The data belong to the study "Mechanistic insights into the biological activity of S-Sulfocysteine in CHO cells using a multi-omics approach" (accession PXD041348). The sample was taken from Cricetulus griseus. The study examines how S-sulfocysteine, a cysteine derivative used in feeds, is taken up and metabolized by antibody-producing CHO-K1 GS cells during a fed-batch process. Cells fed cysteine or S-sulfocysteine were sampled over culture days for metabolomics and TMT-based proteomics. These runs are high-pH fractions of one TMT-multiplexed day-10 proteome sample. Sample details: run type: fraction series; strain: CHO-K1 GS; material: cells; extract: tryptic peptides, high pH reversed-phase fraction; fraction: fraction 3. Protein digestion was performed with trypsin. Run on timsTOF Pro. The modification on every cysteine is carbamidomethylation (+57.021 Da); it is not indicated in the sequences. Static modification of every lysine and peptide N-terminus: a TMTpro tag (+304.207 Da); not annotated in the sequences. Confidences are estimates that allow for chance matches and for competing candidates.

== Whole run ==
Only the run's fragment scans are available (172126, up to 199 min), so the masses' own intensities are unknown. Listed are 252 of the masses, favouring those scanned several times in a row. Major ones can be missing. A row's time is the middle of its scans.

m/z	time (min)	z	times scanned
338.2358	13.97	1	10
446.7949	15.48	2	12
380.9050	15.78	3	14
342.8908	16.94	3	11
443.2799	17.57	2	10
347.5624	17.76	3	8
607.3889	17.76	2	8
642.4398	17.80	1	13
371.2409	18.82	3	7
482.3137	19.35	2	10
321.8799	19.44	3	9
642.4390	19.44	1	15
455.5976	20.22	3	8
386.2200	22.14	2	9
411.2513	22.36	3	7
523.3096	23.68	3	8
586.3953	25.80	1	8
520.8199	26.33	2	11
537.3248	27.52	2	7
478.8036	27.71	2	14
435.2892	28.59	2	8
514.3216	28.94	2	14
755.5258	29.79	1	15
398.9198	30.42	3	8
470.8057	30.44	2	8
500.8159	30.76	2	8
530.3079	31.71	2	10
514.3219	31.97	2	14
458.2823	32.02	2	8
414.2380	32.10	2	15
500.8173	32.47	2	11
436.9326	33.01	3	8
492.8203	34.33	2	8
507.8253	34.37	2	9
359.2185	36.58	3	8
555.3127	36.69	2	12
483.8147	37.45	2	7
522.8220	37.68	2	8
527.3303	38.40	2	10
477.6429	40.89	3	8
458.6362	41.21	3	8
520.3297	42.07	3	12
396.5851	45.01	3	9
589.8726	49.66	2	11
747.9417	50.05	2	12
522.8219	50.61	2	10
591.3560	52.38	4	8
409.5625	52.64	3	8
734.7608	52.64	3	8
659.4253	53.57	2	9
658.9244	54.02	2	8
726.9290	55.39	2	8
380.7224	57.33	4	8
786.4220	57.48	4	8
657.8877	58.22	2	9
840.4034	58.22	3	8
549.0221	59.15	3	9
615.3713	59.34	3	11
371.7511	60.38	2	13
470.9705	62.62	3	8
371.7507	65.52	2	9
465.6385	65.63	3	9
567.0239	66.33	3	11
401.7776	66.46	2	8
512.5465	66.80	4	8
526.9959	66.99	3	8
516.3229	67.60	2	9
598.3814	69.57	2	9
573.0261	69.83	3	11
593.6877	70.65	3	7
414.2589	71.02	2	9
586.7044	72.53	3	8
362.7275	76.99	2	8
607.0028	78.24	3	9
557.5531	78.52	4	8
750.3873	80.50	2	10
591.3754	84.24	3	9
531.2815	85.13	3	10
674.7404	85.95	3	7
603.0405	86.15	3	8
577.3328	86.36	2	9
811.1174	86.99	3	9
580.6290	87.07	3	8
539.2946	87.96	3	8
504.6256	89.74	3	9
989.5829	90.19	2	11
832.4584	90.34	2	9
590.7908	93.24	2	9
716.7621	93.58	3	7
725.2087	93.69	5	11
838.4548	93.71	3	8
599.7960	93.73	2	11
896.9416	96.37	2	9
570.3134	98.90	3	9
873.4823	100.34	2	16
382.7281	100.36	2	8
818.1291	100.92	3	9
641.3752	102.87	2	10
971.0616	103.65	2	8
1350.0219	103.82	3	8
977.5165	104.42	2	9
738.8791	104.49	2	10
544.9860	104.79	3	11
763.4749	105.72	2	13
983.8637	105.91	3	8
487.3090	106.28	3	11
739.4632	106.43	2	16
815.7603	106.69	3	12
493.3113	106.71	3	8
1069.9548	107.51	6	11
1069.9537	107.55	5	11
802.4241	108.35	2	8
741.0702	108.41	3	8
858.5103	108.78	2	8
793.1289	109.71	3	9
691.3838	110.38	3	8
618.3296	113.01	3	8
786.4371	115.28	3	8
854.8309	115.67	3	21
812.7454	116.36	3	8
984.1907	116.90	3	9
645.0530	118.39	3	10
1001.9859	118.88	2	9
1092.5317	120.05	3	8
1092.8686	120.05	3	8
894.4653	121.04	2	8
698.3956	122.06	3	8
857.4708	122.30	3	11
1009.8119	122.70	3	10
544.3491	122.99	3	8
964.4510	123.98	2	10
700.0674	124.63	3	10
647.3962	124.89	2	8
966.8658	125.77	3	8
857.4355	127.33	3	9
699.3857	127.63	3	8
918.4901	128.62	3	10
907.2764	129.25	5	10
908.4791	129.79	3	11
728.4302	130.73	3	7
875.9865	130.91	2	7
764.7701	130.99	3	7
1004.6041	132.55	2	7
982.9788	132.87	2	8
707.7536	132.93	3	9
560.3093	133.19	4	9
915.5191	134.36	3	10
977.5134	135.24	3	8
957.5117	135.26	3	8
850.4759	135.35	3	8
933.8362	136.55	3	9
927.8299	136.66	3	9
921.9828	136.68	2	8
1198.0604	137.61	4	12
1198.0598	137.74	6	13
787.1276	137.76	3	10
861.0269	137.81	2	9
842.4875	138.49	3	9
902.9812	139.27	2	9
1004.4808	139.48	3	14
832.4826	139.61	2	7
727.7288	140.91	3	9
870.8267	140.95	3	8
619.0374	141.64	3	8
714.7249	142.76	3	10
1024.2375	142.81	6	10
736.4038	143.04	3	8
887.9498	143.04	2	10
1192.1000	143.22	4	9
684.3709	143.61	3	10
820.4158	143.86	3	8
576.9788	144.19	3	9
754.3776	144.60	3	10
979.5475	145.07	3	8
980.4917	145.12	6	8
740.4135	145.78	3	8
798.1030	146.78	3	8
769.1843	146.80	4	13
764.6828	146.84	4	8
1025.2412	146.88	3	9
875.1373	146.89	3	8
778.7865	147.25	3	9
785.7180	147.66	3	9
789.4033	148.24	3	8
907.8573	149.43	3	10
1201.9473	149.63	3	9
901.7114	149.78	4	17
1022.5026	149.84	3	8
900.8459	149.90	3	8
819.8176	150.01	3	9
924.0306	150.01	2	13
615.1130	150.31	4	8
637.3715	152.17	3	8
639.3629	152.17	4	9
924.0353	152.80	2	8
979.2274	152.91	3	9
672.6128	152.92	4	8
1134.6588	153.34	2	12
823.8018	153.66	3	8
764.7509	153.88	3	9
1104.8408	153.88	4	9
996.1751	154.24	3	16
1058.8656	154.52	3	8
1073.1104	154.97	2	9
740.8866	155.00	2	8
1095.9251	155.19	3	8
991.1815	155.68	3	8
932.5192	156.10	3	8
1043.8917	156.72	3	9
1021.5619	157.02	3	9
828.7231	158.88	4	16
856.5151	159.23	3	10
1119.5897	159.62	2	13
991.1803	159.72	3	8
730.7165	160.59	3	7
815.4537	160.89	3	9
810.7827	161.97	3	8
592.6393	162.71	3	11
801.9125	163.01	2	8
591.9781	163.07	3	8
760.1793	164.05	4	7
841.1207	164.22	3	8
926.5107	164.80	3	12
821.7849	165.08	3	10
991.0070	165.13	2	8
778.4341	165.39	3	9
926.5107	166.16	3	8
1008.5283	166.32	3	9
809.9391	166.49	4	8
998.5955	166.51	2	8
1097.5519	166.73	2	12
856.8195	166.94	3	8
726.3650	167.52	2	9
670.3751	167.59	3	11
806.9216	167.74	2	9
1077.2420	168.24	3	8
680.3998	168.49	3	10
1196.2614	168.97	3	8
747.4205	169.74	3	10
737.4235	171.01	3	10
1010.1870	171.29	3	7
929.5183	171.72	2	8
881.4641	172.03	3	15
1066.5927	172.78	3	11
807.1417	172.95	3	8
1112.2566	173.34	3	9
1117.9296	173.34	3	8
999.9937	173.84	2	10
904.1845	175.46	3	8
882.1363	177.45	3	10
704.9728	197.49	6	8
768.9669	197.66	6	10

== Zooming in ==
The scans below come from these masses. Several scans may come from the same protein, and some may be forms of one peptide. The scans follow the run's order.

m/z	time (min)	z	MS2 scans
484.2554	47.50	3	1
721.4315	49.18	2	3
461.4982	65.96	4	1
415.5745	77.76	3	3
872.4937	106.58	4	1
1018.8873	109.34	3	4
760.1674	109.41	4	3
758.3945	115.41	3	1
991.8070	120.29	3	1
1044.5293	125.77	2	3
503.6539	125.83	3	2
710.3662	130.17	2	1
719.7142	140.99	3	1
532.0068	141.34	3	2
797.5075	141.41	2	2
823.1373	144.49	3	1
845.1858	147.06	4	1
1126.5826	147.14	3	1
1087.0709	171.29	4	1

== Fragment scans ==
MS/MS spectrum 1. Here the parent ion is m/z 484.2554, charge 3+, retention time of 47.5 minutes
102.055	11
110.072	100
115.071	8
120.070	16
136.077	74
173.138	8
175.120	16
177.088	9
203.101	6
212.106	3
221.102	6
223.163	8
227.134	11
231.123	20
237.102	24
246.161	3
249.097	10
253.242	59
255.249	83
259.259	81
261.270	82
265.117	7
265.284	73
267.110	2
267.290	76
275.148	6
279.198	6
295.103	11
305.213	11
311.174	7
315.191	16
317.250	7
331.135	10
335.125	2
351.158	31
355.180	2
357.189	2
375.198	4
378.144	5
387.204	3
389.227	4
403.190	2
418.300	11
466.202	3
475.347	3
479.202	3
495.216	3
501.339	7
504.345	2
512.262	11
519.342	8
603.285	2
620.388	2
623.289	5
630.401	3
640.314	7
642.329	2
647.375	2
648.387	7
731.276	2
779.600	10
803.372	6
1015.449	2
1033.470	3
Leading candidate: ITEYQHEAR
Chance of being right: 99%
Protein: Integrator complex subunit 13 (Ints13, A0A8C2MF10)
Matched peaks: 175.120 y1; 375.198 y3; 512.262 y4; 640.314 y5; 803.372 y6; 1033.470 y8; 418.300 b1; 519.342 b2; 648.387 b3; 357.189 y3-H2O; 623.289 y5-NH3; 1015.449 y8-H2O; 501.339 b2-H2O; 620.388 a3; 466.202 int QHEA; 102.055 Imm-E; 110.072 Imm-H; 136.077 Imm-Y; 305.213 cleaved tag

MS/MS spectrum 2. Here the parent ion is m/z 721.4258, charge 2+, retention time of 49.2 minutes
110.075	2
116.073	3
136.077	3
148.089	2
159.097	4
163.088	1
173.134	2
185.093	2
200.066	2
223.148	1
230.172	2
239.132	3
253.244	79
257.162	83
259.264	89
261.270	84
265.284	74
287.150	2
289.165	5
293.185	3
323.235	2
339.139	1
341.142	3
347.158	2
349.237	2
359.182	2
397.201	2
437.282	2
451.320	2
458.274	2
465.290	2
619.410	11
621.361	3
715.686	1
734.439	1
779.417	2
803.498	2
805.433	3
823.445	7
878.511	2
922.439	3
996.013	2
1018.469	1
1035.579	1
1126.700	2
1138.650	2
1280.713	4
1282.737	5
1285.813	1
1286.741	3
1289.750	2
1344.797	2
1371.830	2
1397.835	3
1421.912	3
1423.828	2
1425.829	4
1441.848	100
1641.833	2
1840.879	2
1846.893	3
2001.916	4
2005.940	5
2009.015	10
Leading candidate: no reliable match

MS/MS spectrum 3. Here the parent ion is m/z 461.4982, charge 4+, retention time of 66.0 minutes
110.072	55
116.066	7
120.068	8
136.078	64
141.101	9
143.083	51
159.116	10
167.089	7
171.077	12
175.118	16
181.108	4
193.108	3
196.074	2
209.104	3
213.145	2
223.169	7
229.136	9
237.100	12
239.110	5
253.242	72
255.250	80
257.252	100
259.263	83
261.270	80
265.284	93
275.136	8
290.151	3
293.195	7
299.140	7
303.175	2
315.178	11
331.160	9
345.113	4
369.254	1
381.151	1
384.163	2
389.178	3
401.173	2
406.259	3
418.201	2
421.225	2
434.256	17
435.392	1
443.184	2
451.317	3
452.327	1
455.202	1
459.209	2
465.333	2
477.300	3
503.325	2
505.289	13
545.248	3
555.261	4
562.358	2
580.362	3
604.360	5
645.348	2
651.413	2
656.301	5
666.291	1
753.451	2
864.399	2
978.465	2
Leading candidate: EAVVYLAHTHDGAR
Chance of being right: 99%
Protein: Pumilio homolog 3 (Pum3, A0A9J7GRI4)
Matched peaks: 175.118 y1; 303.175 y3; 418.201 y4; 555.261 y5; 656.301 y6; 864.399 y8; 434.256 b1; 505.289 b2; 604.360 b3; 401.173 y4-NH3; 406.259 a1; 477.300 a2; 381.151 int HDGA; 110.072 Imm-H; 136.078 Imm-Y

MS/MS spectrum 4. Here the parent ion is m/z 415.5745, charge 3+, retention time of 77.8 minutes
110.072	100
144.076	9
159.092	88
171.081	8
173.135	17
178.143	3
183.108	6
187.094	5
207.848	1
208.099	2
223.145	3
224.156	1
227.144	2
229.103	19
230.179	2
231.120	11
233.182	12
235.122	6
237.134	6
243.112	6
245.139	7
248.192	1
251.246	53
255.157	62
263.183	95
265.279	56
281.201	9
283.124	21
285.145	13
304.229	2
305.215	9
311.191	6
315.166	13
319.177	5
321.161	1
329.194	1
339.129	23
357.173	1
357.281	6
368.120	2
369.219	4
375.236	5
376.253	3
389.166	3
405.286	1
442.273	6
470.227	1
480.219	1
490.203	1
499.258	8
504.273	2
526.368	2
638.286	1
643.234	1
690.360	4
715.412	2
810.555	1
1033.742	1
Leading candidate: HIWESLR
Chance of being right: 90%
Protein: Pumilio homolog 3 (Pum3, A0A9J7GRI4)
Matched peaks: 375.236 y3; 504.273 y4; 690.360 y5; 442.273 b1; 110.072 Imm-H; 159.092 Imm-W; 305.215 cleaved tag

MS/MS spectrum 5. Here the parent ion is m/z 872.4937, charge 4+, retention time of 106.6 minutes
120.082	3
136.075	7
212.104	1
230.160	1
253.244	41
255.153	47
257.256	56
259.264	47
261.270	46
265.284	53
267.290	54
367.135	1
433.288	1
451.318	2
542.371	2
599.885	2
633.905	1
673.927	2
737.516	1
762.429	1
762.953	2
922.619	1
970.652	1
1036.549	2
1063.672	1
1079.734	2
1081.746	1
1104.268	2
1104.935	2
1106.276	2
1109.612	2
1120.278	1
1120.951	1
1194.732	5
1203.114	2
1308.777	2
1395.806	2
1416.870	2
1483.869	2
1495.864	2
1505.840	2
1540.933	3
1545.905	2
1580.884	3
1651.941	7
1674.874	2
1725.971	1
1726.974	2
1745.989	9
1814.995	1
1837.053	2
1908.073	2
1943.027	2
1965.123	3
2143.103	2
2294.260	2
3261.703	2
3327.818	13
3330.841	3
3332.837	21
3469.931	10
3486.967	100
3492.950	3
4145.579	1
Leading candidate: KQTIDNSQGAYQEAFNISKK
Chance of being right: 90%
Protein: 14-3-3 domain-containing protein (A0A8C2QEL0)
Matched peaks: 451.318 y1; 970.652 y3; 542.371 y4++; 737.516 b1; 433.288 b2++; 1194.732 b5; 1308.777 b6; 1395.806 b7; 762.429 b8++; 1580.884 b9; 1651.941 b10; 1814.995 b11; 1943.027 b12; 1036.549 b13++; 2143.103 b14; 1505.840 b8-H2O; 3486.967 parent; 120.082 Imm-F; 136.075 Imm-Y

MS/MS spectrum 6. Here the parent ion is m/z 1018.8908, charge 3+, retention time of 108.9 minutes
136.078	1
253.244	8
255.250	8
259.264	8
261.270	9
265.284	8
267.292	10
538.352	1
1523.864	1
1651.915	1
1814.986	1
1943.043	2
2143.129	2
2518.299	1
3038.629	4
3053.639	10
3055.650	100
Against scan 5, the neutral mass is about 432.30 Da lighter. The peaks in common include that scan's b10, b11, b12 and b14. Shifted by that mass: that scan's y3 to 538.352 (y2 here).
Leading candidate: KQTIDNSQGAYQEAFNISK
Chance of being right: 90%
Protein: 14-3-3 domain-containing protein (A0A8C2QEL0)
Matched peaks: 538.352 y2; 1523.864 b8; 1651.915 b10; 1814.986 b11; 1943.043 b12; 2143.129 b14; 136.078 Imm-Y

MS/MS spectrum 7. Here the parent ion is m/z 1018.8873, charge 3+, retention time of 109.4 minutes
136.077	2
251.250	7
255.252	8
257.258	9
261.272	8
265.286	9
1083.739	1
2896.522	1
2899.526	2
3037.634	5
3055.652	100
Leading candidate: QTIDNSQGAYQEAFNISKK
Chance of being right: 60%
Alternative assignments: none of these 40%
Protein: 14-3-3 domain-containing protein (A0A8C2QEL0), if the peptide is right
Matched peaks: 1083.739 y4; 136.077 Imm-Y

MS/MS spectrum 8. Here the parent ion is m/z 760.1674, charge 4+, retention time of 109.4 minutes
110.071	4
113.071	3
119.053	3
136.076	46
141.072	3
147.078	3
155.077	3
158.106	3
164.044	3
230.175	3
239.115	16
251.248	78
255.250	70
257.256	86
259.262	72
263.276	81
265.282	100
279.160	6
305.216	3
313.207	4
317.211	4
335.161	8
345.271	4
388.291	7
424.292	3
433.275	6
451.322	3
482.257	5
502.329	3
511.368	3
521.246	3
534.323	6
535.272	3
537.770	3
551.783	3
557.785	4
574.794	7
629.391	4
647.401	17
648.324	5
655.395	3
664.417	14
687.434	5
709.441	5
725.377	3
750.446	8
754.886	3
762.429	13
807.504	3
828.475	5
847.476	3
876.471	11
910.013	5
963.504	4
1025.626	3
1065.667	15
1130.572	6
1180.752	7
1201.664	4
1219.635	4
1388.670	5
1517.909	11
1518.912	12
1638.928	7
Leading candidate: QTIDNSQGAYQEAFN[-17.0265]ISKK
Chance of being right: 70%
Alternative assignments: none of these 30%
Protein: 14-3-3 domain-containing protein (A0A8C2QEL0), if the peptide is right
Matched peaks: 451.322 y1; 1180.752 y5; 664.417 y6++; 828.475 y9++; 910.013 y10++; 433.275 b1; 534.323 b2; 647.401 b3; 762.429 b4; 876.471 b5; 963.504 b6; 1219.635 b9; 1638.928 y9-NH3; 629.391 b3-H2O; 1130.572 b8-H2O; 136.076 Imm-Y; 305.216 cleaved tag

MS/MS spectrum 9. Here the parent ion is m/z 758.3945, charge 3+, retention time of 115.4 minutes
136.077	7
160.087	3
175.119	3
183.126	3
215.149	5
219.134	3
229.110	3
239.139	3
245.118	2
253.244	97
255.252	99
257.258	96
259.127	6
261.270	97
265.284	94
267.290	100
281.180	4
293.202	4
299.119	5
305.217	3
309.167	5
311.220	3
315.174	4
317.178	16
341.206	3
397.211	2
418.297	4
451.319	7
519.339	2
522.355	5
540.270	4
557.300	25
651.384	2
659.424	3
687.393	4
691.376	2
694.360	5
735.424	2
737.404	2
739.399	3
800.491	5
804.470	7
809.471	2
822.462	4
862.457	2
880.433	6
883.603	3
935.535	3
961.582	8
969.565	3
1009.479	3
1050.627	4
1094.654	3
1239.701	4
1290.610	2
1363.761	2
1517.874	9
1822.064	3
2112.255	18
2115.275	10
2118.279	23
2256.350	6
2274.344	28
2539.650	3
Leading candidate: MSGNWELEVNGTEAK
Chance of being right: 70%
Alternative assignments: none of these 30%
Protein: Complement component 1 Q subcomponent-binding protein, mitochondrial (C1qbp, A0A3L7GNH2), if the peptide is right
Matched peaks: 451.319 y1; 522.355 y2; 809.471 y5; 694.360 b4; 880.433 b5; 1009.479 b6; 735.424 y4-NH3; 305.217 cleaved tag

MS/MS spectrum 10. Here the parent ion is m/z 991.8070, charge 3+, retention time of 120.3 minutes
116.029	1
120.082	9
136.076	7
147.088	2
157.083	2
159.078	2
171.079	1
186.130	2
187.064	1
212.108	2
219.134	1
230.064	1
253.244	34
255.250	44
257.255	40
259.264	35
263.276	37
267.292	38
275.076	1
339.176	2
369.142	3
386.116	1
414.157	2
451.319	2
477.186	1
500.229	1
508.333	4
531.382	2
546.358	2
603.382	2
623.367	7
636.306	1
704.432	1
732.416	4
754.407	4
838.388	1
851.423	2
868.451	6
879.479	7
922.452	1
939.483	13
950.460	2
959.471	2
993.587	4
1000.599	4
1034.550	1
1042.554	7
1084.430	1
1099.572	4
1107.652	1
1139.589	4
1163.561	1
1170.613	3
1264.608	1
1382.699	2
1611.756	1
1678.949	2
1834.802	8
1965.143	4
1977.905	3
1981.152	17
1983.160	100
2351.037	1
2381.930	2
Leading candidate: QIGEFYGATECNCSIANMDGK
Chance of being right: 99%
Protein: Arachidonate--CoA ligase (Slc27a1, A0A8C2QNR4)
Matched peaks: 451.319 y1; 508.333 y2; 623.367 y3; 754.407 y4; 868.451 y5; 939.483 y6; 1139.589 y8; 546.358 b2; 603.382 b3; 732.416 b4; 879.479 b5; 1042.554 b6; 1099.572 b7; 1170.613 b8; 1834.802 b13; 2351.037 b18; 851.423 y5-NH3; 922.452 y6-NH3; 1034.550 y7-H2O; 1382.699 b10-H2O; 120.082 Imm-F; 136.076 Imm-Y

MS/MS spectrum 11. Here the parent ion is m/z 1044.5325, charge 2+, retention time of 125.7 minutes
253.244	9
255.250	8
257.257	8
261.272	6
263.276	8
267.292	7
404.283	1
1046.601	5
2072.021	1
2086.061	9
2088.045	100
Leading candidate: VIQCFIQYGNEEQR
Chance of being right: 60%
Alternative assignments: none of these 40%
Protein: Pumilio homolog 3 (Pum3, A0A9J7GRI4), if the peptide is right
Matched peaks: 404.283 b1; 2088.045 parent

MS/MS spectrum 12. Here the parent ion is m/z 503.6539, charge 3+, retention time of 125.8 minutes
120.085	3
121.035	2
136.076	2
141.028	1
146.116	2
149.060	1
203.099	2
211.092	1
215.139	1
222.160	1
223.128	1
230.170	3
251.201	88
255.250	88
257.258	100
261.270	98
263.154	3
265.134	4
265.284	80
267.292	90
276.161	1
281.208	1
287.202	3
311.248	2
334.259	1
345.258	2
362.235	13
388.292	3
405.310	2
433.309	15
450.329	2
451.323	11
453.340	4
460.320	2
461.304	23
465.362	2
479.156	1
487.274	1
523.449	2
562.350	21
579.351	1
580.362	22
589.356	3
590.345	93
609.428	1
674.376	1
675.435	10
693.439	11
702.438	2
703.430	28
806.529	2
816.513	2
Leading candidate: GVEILLEK
Chance of being right: 98%
Protein: Pumilio homolog 3 (Pum3, A0A9J7GRI4)
Matched peaks: 451.323 y1; 580.362 y2; 693.439 y3; 806.529 y4; 362.235 b1; 461.304 b2; 590.345 b3; 703.430 b4; 816.513 b5; 675.435 y3-H2O; 433.309 a2; 562.350 a3

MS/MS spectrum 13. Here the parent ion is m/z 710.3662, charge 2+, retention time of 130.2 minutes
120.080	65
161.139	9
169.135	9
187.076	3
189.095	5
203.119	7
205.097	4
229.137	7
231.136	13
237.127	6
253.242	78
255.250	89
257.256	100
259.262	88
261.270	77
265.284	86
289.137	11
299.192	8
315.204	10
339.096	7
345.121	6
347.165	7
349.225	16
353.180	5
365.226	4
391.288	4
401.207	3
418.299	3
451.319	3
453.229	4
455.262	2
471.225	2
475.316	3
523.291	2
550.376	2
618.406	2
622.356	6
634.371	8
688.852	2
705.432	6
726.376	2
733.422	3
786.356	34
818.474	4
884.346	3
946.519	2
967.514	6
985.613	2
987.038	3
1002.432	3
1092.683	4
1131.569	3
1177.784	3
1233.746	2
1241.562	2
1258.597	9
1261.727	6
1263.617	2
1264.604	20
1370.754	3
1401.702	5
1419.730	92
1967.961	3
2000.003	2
Leading candidate: ITDFGEFMR
Chance of being right: 90%
Protein: Integrator complex subunit 13 (Ints13, A0A8C2MF10)
Matched peaks: 453.229 y3; 786.356 y6; 1002.432 y8; 418.299 b1; 634.371 b3; 967.514 b6; 289.137 y2-NH3; 884.346 y7-NH3; 1419.730 parent; 120.080 Imm-F

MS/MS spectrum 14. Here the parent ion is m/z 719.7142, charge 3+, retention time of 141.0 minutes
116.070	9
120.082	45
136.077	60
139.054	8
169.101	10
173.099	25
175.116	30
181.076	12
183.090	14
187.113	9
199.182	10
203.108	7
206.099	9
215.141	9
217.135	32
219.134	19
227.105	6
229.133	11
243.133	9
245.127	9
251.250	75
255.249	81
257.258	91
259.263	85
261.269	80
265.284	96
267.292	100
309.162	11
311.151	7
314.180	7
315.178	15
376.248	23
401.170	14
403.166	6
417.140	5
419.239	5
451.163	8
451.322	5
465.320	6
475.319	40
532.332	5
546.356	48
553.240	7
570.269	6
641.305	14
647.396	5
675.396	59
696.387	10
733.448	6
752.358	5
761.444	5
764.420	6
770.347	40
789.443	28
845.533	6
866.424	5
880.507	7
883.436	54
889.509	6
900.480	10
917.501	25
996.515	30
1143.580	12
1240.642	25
Leading candidate: AVAENQPFLIEAMTYR
Chance of being right: 99%
Protein: 2-oxoisovalerate dehydrogenase subunit alpha (Bckdha, A0A8C2MH58)
Matched peaks: 175.116 y1; 570.269 y4; 641.305 y5; 770.347 y6; 883.436 y7; 996.515 y8; 1143.580 y9; 1240.642 y10; 376.248 b1; 475.319 b2; 546.356 b3; 675.396 b4; 789.443 b5; 917.501 b6; 553.240 y4-NH3; 900.480 b6-NH3; 761.444 a5; 889.509 a6; 120.082 Imm-F; 136.077 Imm-Y

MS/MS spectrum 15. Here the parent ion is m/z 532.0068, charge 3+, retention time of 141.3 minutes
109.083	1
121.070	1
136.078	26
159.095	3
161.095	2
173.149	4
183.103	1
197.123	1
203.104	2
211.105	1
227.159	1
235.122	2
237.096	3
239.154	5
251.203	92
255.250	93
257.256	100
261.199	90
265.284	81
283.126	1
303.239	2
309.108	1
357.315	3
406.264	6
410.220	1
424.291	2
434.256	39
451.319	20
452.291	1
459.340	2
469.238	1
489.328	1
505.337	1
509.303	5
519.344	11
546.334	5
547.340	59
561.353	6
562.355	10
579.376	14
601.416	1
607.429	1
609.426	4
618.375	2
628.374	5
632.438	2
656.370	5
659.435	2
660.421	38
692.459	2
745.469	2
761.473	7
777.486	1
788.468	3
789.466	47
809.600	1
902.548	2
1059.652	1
Leading candidate: EIIELLQK
Chance of being right: 99%
Protein: Pumilio homolog 3 (Pum3, A0A9J7GRI4)
Matched peaks: 451.319 y1; 579.376 y2; 692.459 y3; 434.256 b1; 547.340 b2; 660.421 b3; 789.466 b4; 902.548 b5; 562.355 y2-NH3; 406.264 a1; 519.344 a2; 761.473 a4

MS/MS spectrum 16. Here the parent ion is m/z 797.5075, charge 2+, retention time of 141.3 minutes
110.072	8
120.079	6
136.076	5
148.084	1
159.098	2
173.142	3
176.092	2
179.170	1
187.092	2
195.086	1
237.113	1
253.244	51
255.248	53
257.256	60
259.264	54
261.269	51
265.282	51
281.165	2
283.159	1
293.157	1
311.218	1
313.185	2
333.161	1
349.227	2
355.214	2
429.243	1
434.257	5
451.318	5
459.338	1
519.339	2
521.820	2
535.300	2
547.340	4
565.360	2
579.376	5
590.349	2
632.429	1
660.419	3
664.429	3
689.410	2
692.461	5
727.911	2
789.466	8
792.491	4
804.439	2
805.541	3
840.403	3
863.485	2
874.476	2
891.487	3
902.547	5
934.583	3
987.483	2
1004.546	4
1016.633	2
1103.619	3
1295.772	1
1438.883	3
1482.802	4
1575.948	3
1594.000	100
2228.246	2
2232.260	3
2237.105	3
Same neutral mass as scan 15, in a different charge state and at about the same time. Recurring here: that scan's b1, b2, b3, b4, b5, y1, y2 and y3.
Leading candidate: EIIELLQK
Chance of being right: 90%
Protein: Pumilio homolog 3 (Pum3, A0A9J7GRI4)
Matched peaks: 451.318 y1; 579.376 y2; 692.461 y3; 805.541 y4; 934.583 y5; 434.257 b1; 547.340 b2; 660.419 b3; 789.466 b4; 902.547 b5; 519.339 a2; 632.429 a3; 1594.000 parent
Probable co-eluting peptide: GLDVDSLVIEHIQVNK [z=3] - 565.360 y2; 664.429 y3; 689.410 b4; 792.491 y4; 804.439 b5; 1103.619 b8; 1482.802 b11

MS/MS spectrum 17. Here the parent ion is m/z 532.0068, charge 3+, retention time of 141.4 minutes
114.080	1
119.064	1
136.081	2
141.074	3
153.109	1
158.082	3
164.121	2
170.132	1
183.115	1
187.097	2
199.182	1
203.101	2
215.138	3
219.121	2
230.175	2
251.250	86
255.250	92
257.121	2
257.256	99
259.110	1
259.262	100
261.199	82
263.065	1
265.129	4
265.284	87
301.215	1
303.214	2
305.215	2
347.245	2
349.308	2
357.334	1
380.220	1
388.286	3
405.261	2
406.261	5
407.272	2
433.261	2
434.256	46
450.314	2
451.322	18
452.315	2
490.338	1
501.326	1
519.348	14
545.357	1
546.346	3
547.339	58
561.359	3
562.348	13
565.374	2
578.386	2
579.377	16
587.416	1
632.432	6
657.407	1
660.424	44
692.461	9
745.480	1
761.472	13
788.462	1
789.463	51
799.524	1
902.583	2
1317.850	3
The same precursor as scan 15 and at about the same time. Recurring here: scan 15's b1, b2, b3, b4, y1, y2 and y3.
Leading candidate: EIIELLQK
Chance of being right: 99%
Protein: Pumilio homolog 3 (Pum3, A0A9J7GRI4)
Matched peaks: 451.322 y1; 579.377 y2; 692.461 y3; 434.256 b1; 547.339 b2; 660.424 b3; 789.463 b4; 562.348 y2-NH3; 406.261 a1; 519.348 a2; 632.432 a3; 761.472 a4; 305.215 cleaved tag

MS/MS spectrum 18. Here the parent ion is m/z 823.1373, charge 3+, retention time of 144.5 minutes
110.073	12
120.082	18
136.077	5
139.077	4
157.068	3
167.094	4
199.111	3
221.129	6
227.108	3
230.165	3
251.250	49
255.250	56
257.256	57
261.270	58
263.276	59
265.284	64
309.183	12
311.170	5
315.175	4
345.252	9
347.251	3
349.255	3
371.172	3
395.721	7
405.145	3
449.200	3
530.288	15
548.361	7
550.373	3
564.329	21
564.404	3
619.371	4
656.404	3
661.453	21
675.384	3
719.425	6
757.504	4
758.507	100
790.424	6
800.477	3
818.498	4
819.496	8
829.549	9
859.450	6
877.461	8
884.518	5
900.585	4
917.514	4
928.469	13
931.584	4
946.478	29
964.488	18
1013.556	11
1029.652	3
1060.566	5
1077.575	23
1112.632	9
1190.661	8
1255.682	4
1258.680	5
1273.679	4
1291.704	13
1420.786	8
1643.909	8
Leading candidate: GTTPESSLITFEAAPPKL
Chance of being right: 99%
Protein: Transmembrane protein 115 (Tmem115, G3H8B8)
Matched peaks: 564.404 y2; 661.453 y3; 758.507 y4; 829.549 y5; 900.585 y6; 564.329 b3; 790.424 b5; 877.461 b6; 964.488 b7; 1077.575 b8; 1190.661 b9; 1291.704 b10; 859.450 b6-H2O; 946.478 b7-H2O; 1273.679 b10-H2O; 449.200 int TFEA; 120.082 Imm-F
Probable co-eluting peptide: TLHVEEVVPSVIEPSFGLGR [z=3] - 656.404 b3; 884.518 b5; 1013.556 b6; 1112.632 b7; 1258.680 y12

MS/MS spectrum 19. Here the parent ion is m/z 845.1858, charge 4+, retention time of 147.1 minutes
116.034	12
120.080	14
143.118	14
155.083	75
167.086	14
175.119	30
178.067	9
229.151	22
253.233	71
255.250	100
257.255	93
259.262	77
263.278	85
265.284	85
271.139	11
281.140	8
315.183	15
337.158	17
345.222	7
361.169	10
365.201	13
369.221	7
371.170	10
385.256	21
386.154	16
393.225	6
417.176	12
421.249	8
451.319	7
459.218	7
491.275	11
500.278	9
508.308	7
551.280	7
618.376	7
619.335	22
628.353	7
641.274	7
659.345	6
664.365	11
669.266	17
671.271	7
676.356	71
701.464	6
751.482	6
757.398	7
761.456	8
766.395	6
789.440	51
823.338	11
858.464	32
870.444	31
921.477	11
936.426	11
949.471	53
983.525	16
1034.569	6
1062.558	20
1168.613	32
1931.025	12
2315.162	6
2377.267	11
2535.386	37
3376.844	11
Leading candidate: DAQGLCIPCQPGEPGLLVGQINQQDPLR
Chance of being right: 99%
Protein: Arachidonate--CoA ligase (Slc27a1, A0A8C2QNR4)
Matched peaks: 175.119 y1; 385.256 y3; 500.278 y4; 870.444 y7; 983.525 y8; 1168.613 y10; 1931.025 y18; 491.275 b2; 619.335 b3; 676.356 b4; 789.440 b5; 949.471 b6; 1062.558 b7; 921.477 a6; 551.280 int PGEPGL; 669.266 int PCQPGE

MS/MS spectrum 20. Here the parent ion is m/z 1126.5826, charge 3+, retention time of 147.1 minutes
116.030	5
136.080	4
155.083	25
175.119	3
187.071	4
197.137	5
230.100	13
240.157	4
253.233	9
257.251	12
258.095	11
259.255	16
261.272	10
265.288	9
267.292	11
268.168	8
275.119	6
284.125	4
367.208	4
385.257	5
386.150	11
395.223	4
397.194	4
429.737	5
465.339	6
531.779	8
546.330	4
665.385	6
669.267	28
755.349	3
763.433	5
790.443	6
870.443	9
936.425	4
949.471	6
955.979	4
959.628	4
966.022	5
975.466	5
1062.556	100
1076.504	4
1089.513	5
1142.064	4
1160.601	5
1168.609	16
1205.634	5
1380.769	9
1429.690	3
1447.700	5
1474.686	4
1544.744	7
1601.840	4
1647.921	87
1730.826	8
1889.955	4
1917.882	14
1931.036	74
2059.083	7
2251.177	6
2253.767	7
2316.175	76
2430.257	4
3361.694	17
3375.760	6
Same neutral mass as scan 19, in a different charge state and at about the same time. The peaks in common include that scan's b6, b7, y1, y3, y7, y10 and y18.
Leading candidate: DAQGLCIPCQPGEPGLLVGQINQQDPLR
Chance of being right: 90%
Protein: Arachidonate--CoA ligase (Slc27a1, A0A8C2QNR4)
Matched peaks: 175.119 y1; 385.257 y3; 870.443 y7; 1168.609 y10; 1380.769 y12; 1647.921 y15; 1931.036 y18; 966.022 y18++; 2059.083 y19; 2316.175 y21; 949.471 b6; 1062.556 b7; 1447.700 b10; 1544.744 b11; 1730.826 b13; 1429.690 b10-H2O; 155.083 int PG; 187.071 int GE; 268.168 int PGL; 284.125 int PGE; 386.150 int PCQ; 669.267 int PCQPGE

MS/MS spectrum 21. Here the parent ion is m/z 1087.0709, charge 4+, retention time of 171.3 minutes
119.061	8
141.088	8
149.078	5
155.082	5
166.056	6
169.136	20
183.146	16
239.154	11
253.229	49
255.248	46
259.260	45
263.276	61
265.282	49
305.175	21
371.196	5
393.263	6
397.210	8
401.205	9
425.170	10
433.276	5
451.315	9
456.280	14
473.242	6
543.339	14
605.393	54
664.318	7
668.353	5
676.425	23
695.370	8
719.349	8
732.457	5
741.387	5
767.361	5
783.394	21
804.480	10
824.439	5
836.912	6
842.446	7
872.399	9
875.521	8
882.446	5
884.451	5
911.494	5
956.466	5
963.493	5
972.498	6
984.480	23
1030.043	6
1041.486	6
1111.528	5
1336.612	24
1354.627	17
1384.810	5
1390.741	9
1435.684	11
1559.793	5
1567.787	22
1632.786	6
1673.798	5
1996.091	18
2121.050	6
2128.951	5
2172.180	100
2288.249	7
Leading candidate: FCSGDLGPESVLPDTQLLDPMLAEAPTTPLAQAPGK
Chance of being right: 90%
Protein: Arachidonate--CoA ligase (Slc27a1, A0A8C2QNR4)
Matched peaks: 451.315 y1; 605.393 y3; 676.425 y4; 804.480 y5; 875.521 y6; 543.339 y8++; 1384.810 y11; 984.480 b6; 1041.486 b7; 1354.627 b10; 2121.050 b17; 1336.612 b10-H2O; 1435.684 b11-H2O; 397.210 int LGPE; 456.280 int TQLL

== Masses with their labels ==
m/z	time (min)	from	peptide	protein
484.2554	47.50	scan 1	ITEYQHEAR	Ints13
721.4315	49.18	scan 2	unassigned	-
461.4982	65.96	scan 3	EAVVYLAHTHDGAR	Pum3
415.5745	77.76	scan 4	HIWESLR	Pum3
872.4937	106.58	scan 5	KQTIDNSQGAYQEAFNISKK	14-3-3 domain-containing protein (A0A8C2QEL0)
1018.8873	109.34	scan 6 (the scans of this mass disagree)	KQTIDNSQGAYQEAFNISK	14-3-3 domain-containing protein (A0A8C2QEL0)
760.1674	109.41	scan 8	QTIDNSQGAYQEAFN[-17.0265]ISKK (uncertain)	14-3-3 domain-containing protein (A0A8C2QEL0), if the peptide is right
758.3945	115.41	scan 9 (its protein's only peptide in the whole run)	MSGNWELEVNGTEAK (uncertain)	C1qbp, if the peptide is right (rests on one peptide)
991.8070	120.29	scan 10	QIGEFYGATECNCSIANMDGK	Slc27a1
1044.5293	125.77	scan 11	VIQCFIQYGNEEQR (uncertain)	Pum3, if the peptide is right
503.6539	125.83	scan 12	GVEILLEK	Pum3
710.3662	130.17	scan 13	ITDFGEFMR	Ints13
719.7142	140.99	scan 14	AVAENQPFLIEAMTYR	Bckdha
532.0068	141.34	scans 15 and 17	EIIELLQK	Pum3
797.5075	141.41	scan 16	EIIELLQK	Pum3
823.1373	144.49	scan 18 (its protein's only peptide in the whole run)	GTTPESSLITFEAAPPKL	Tmem115 (rests on one peptide)
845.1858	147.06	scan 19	DAQGLCIPCQPGEPGLLVGQINQQDPLR	Slc27a1
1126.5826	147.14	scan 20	DAQGLCIPCQPGEPGLLVGQINQQDPLR	Slc27a1
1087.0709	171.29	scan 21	FCSGDLGPESVLPDTQLLDPMLAEAPTTPLAQAPGK	Slc27a1

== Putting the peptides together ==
- Scans 1 and 13: 2 peptides of Integrator complex subunit 13 (Ints13, A0A8C2MF10). These scans cover residues 136-144 and 415-423 of its 732 residues.
- Scans 3, 4, 12, 15, 16 and 17: 4 peptides of Pumilio homolog 3 (Pum3, A0A9J7GRI4). These scans cover residues 154-160, 367-380, 471-478 and 652-659 of its 662 residues. Scan 11 may belong here too.
- Scans 5 and 6: 2 peptides of 14-3-3 domain-containing protein (A0A8C2QEL0). These scans cover residues 95-114 of its 191 residues. Scans 7 and 8 may belong here too.
- Scans 10, 19, 20 and 21: 3 peptides of Arachidonate--CoA ligase (Slc27a1, A0A8C2QNR4). These scans cover residues 203-238, 382-402 and 434-461 of its 646 residues.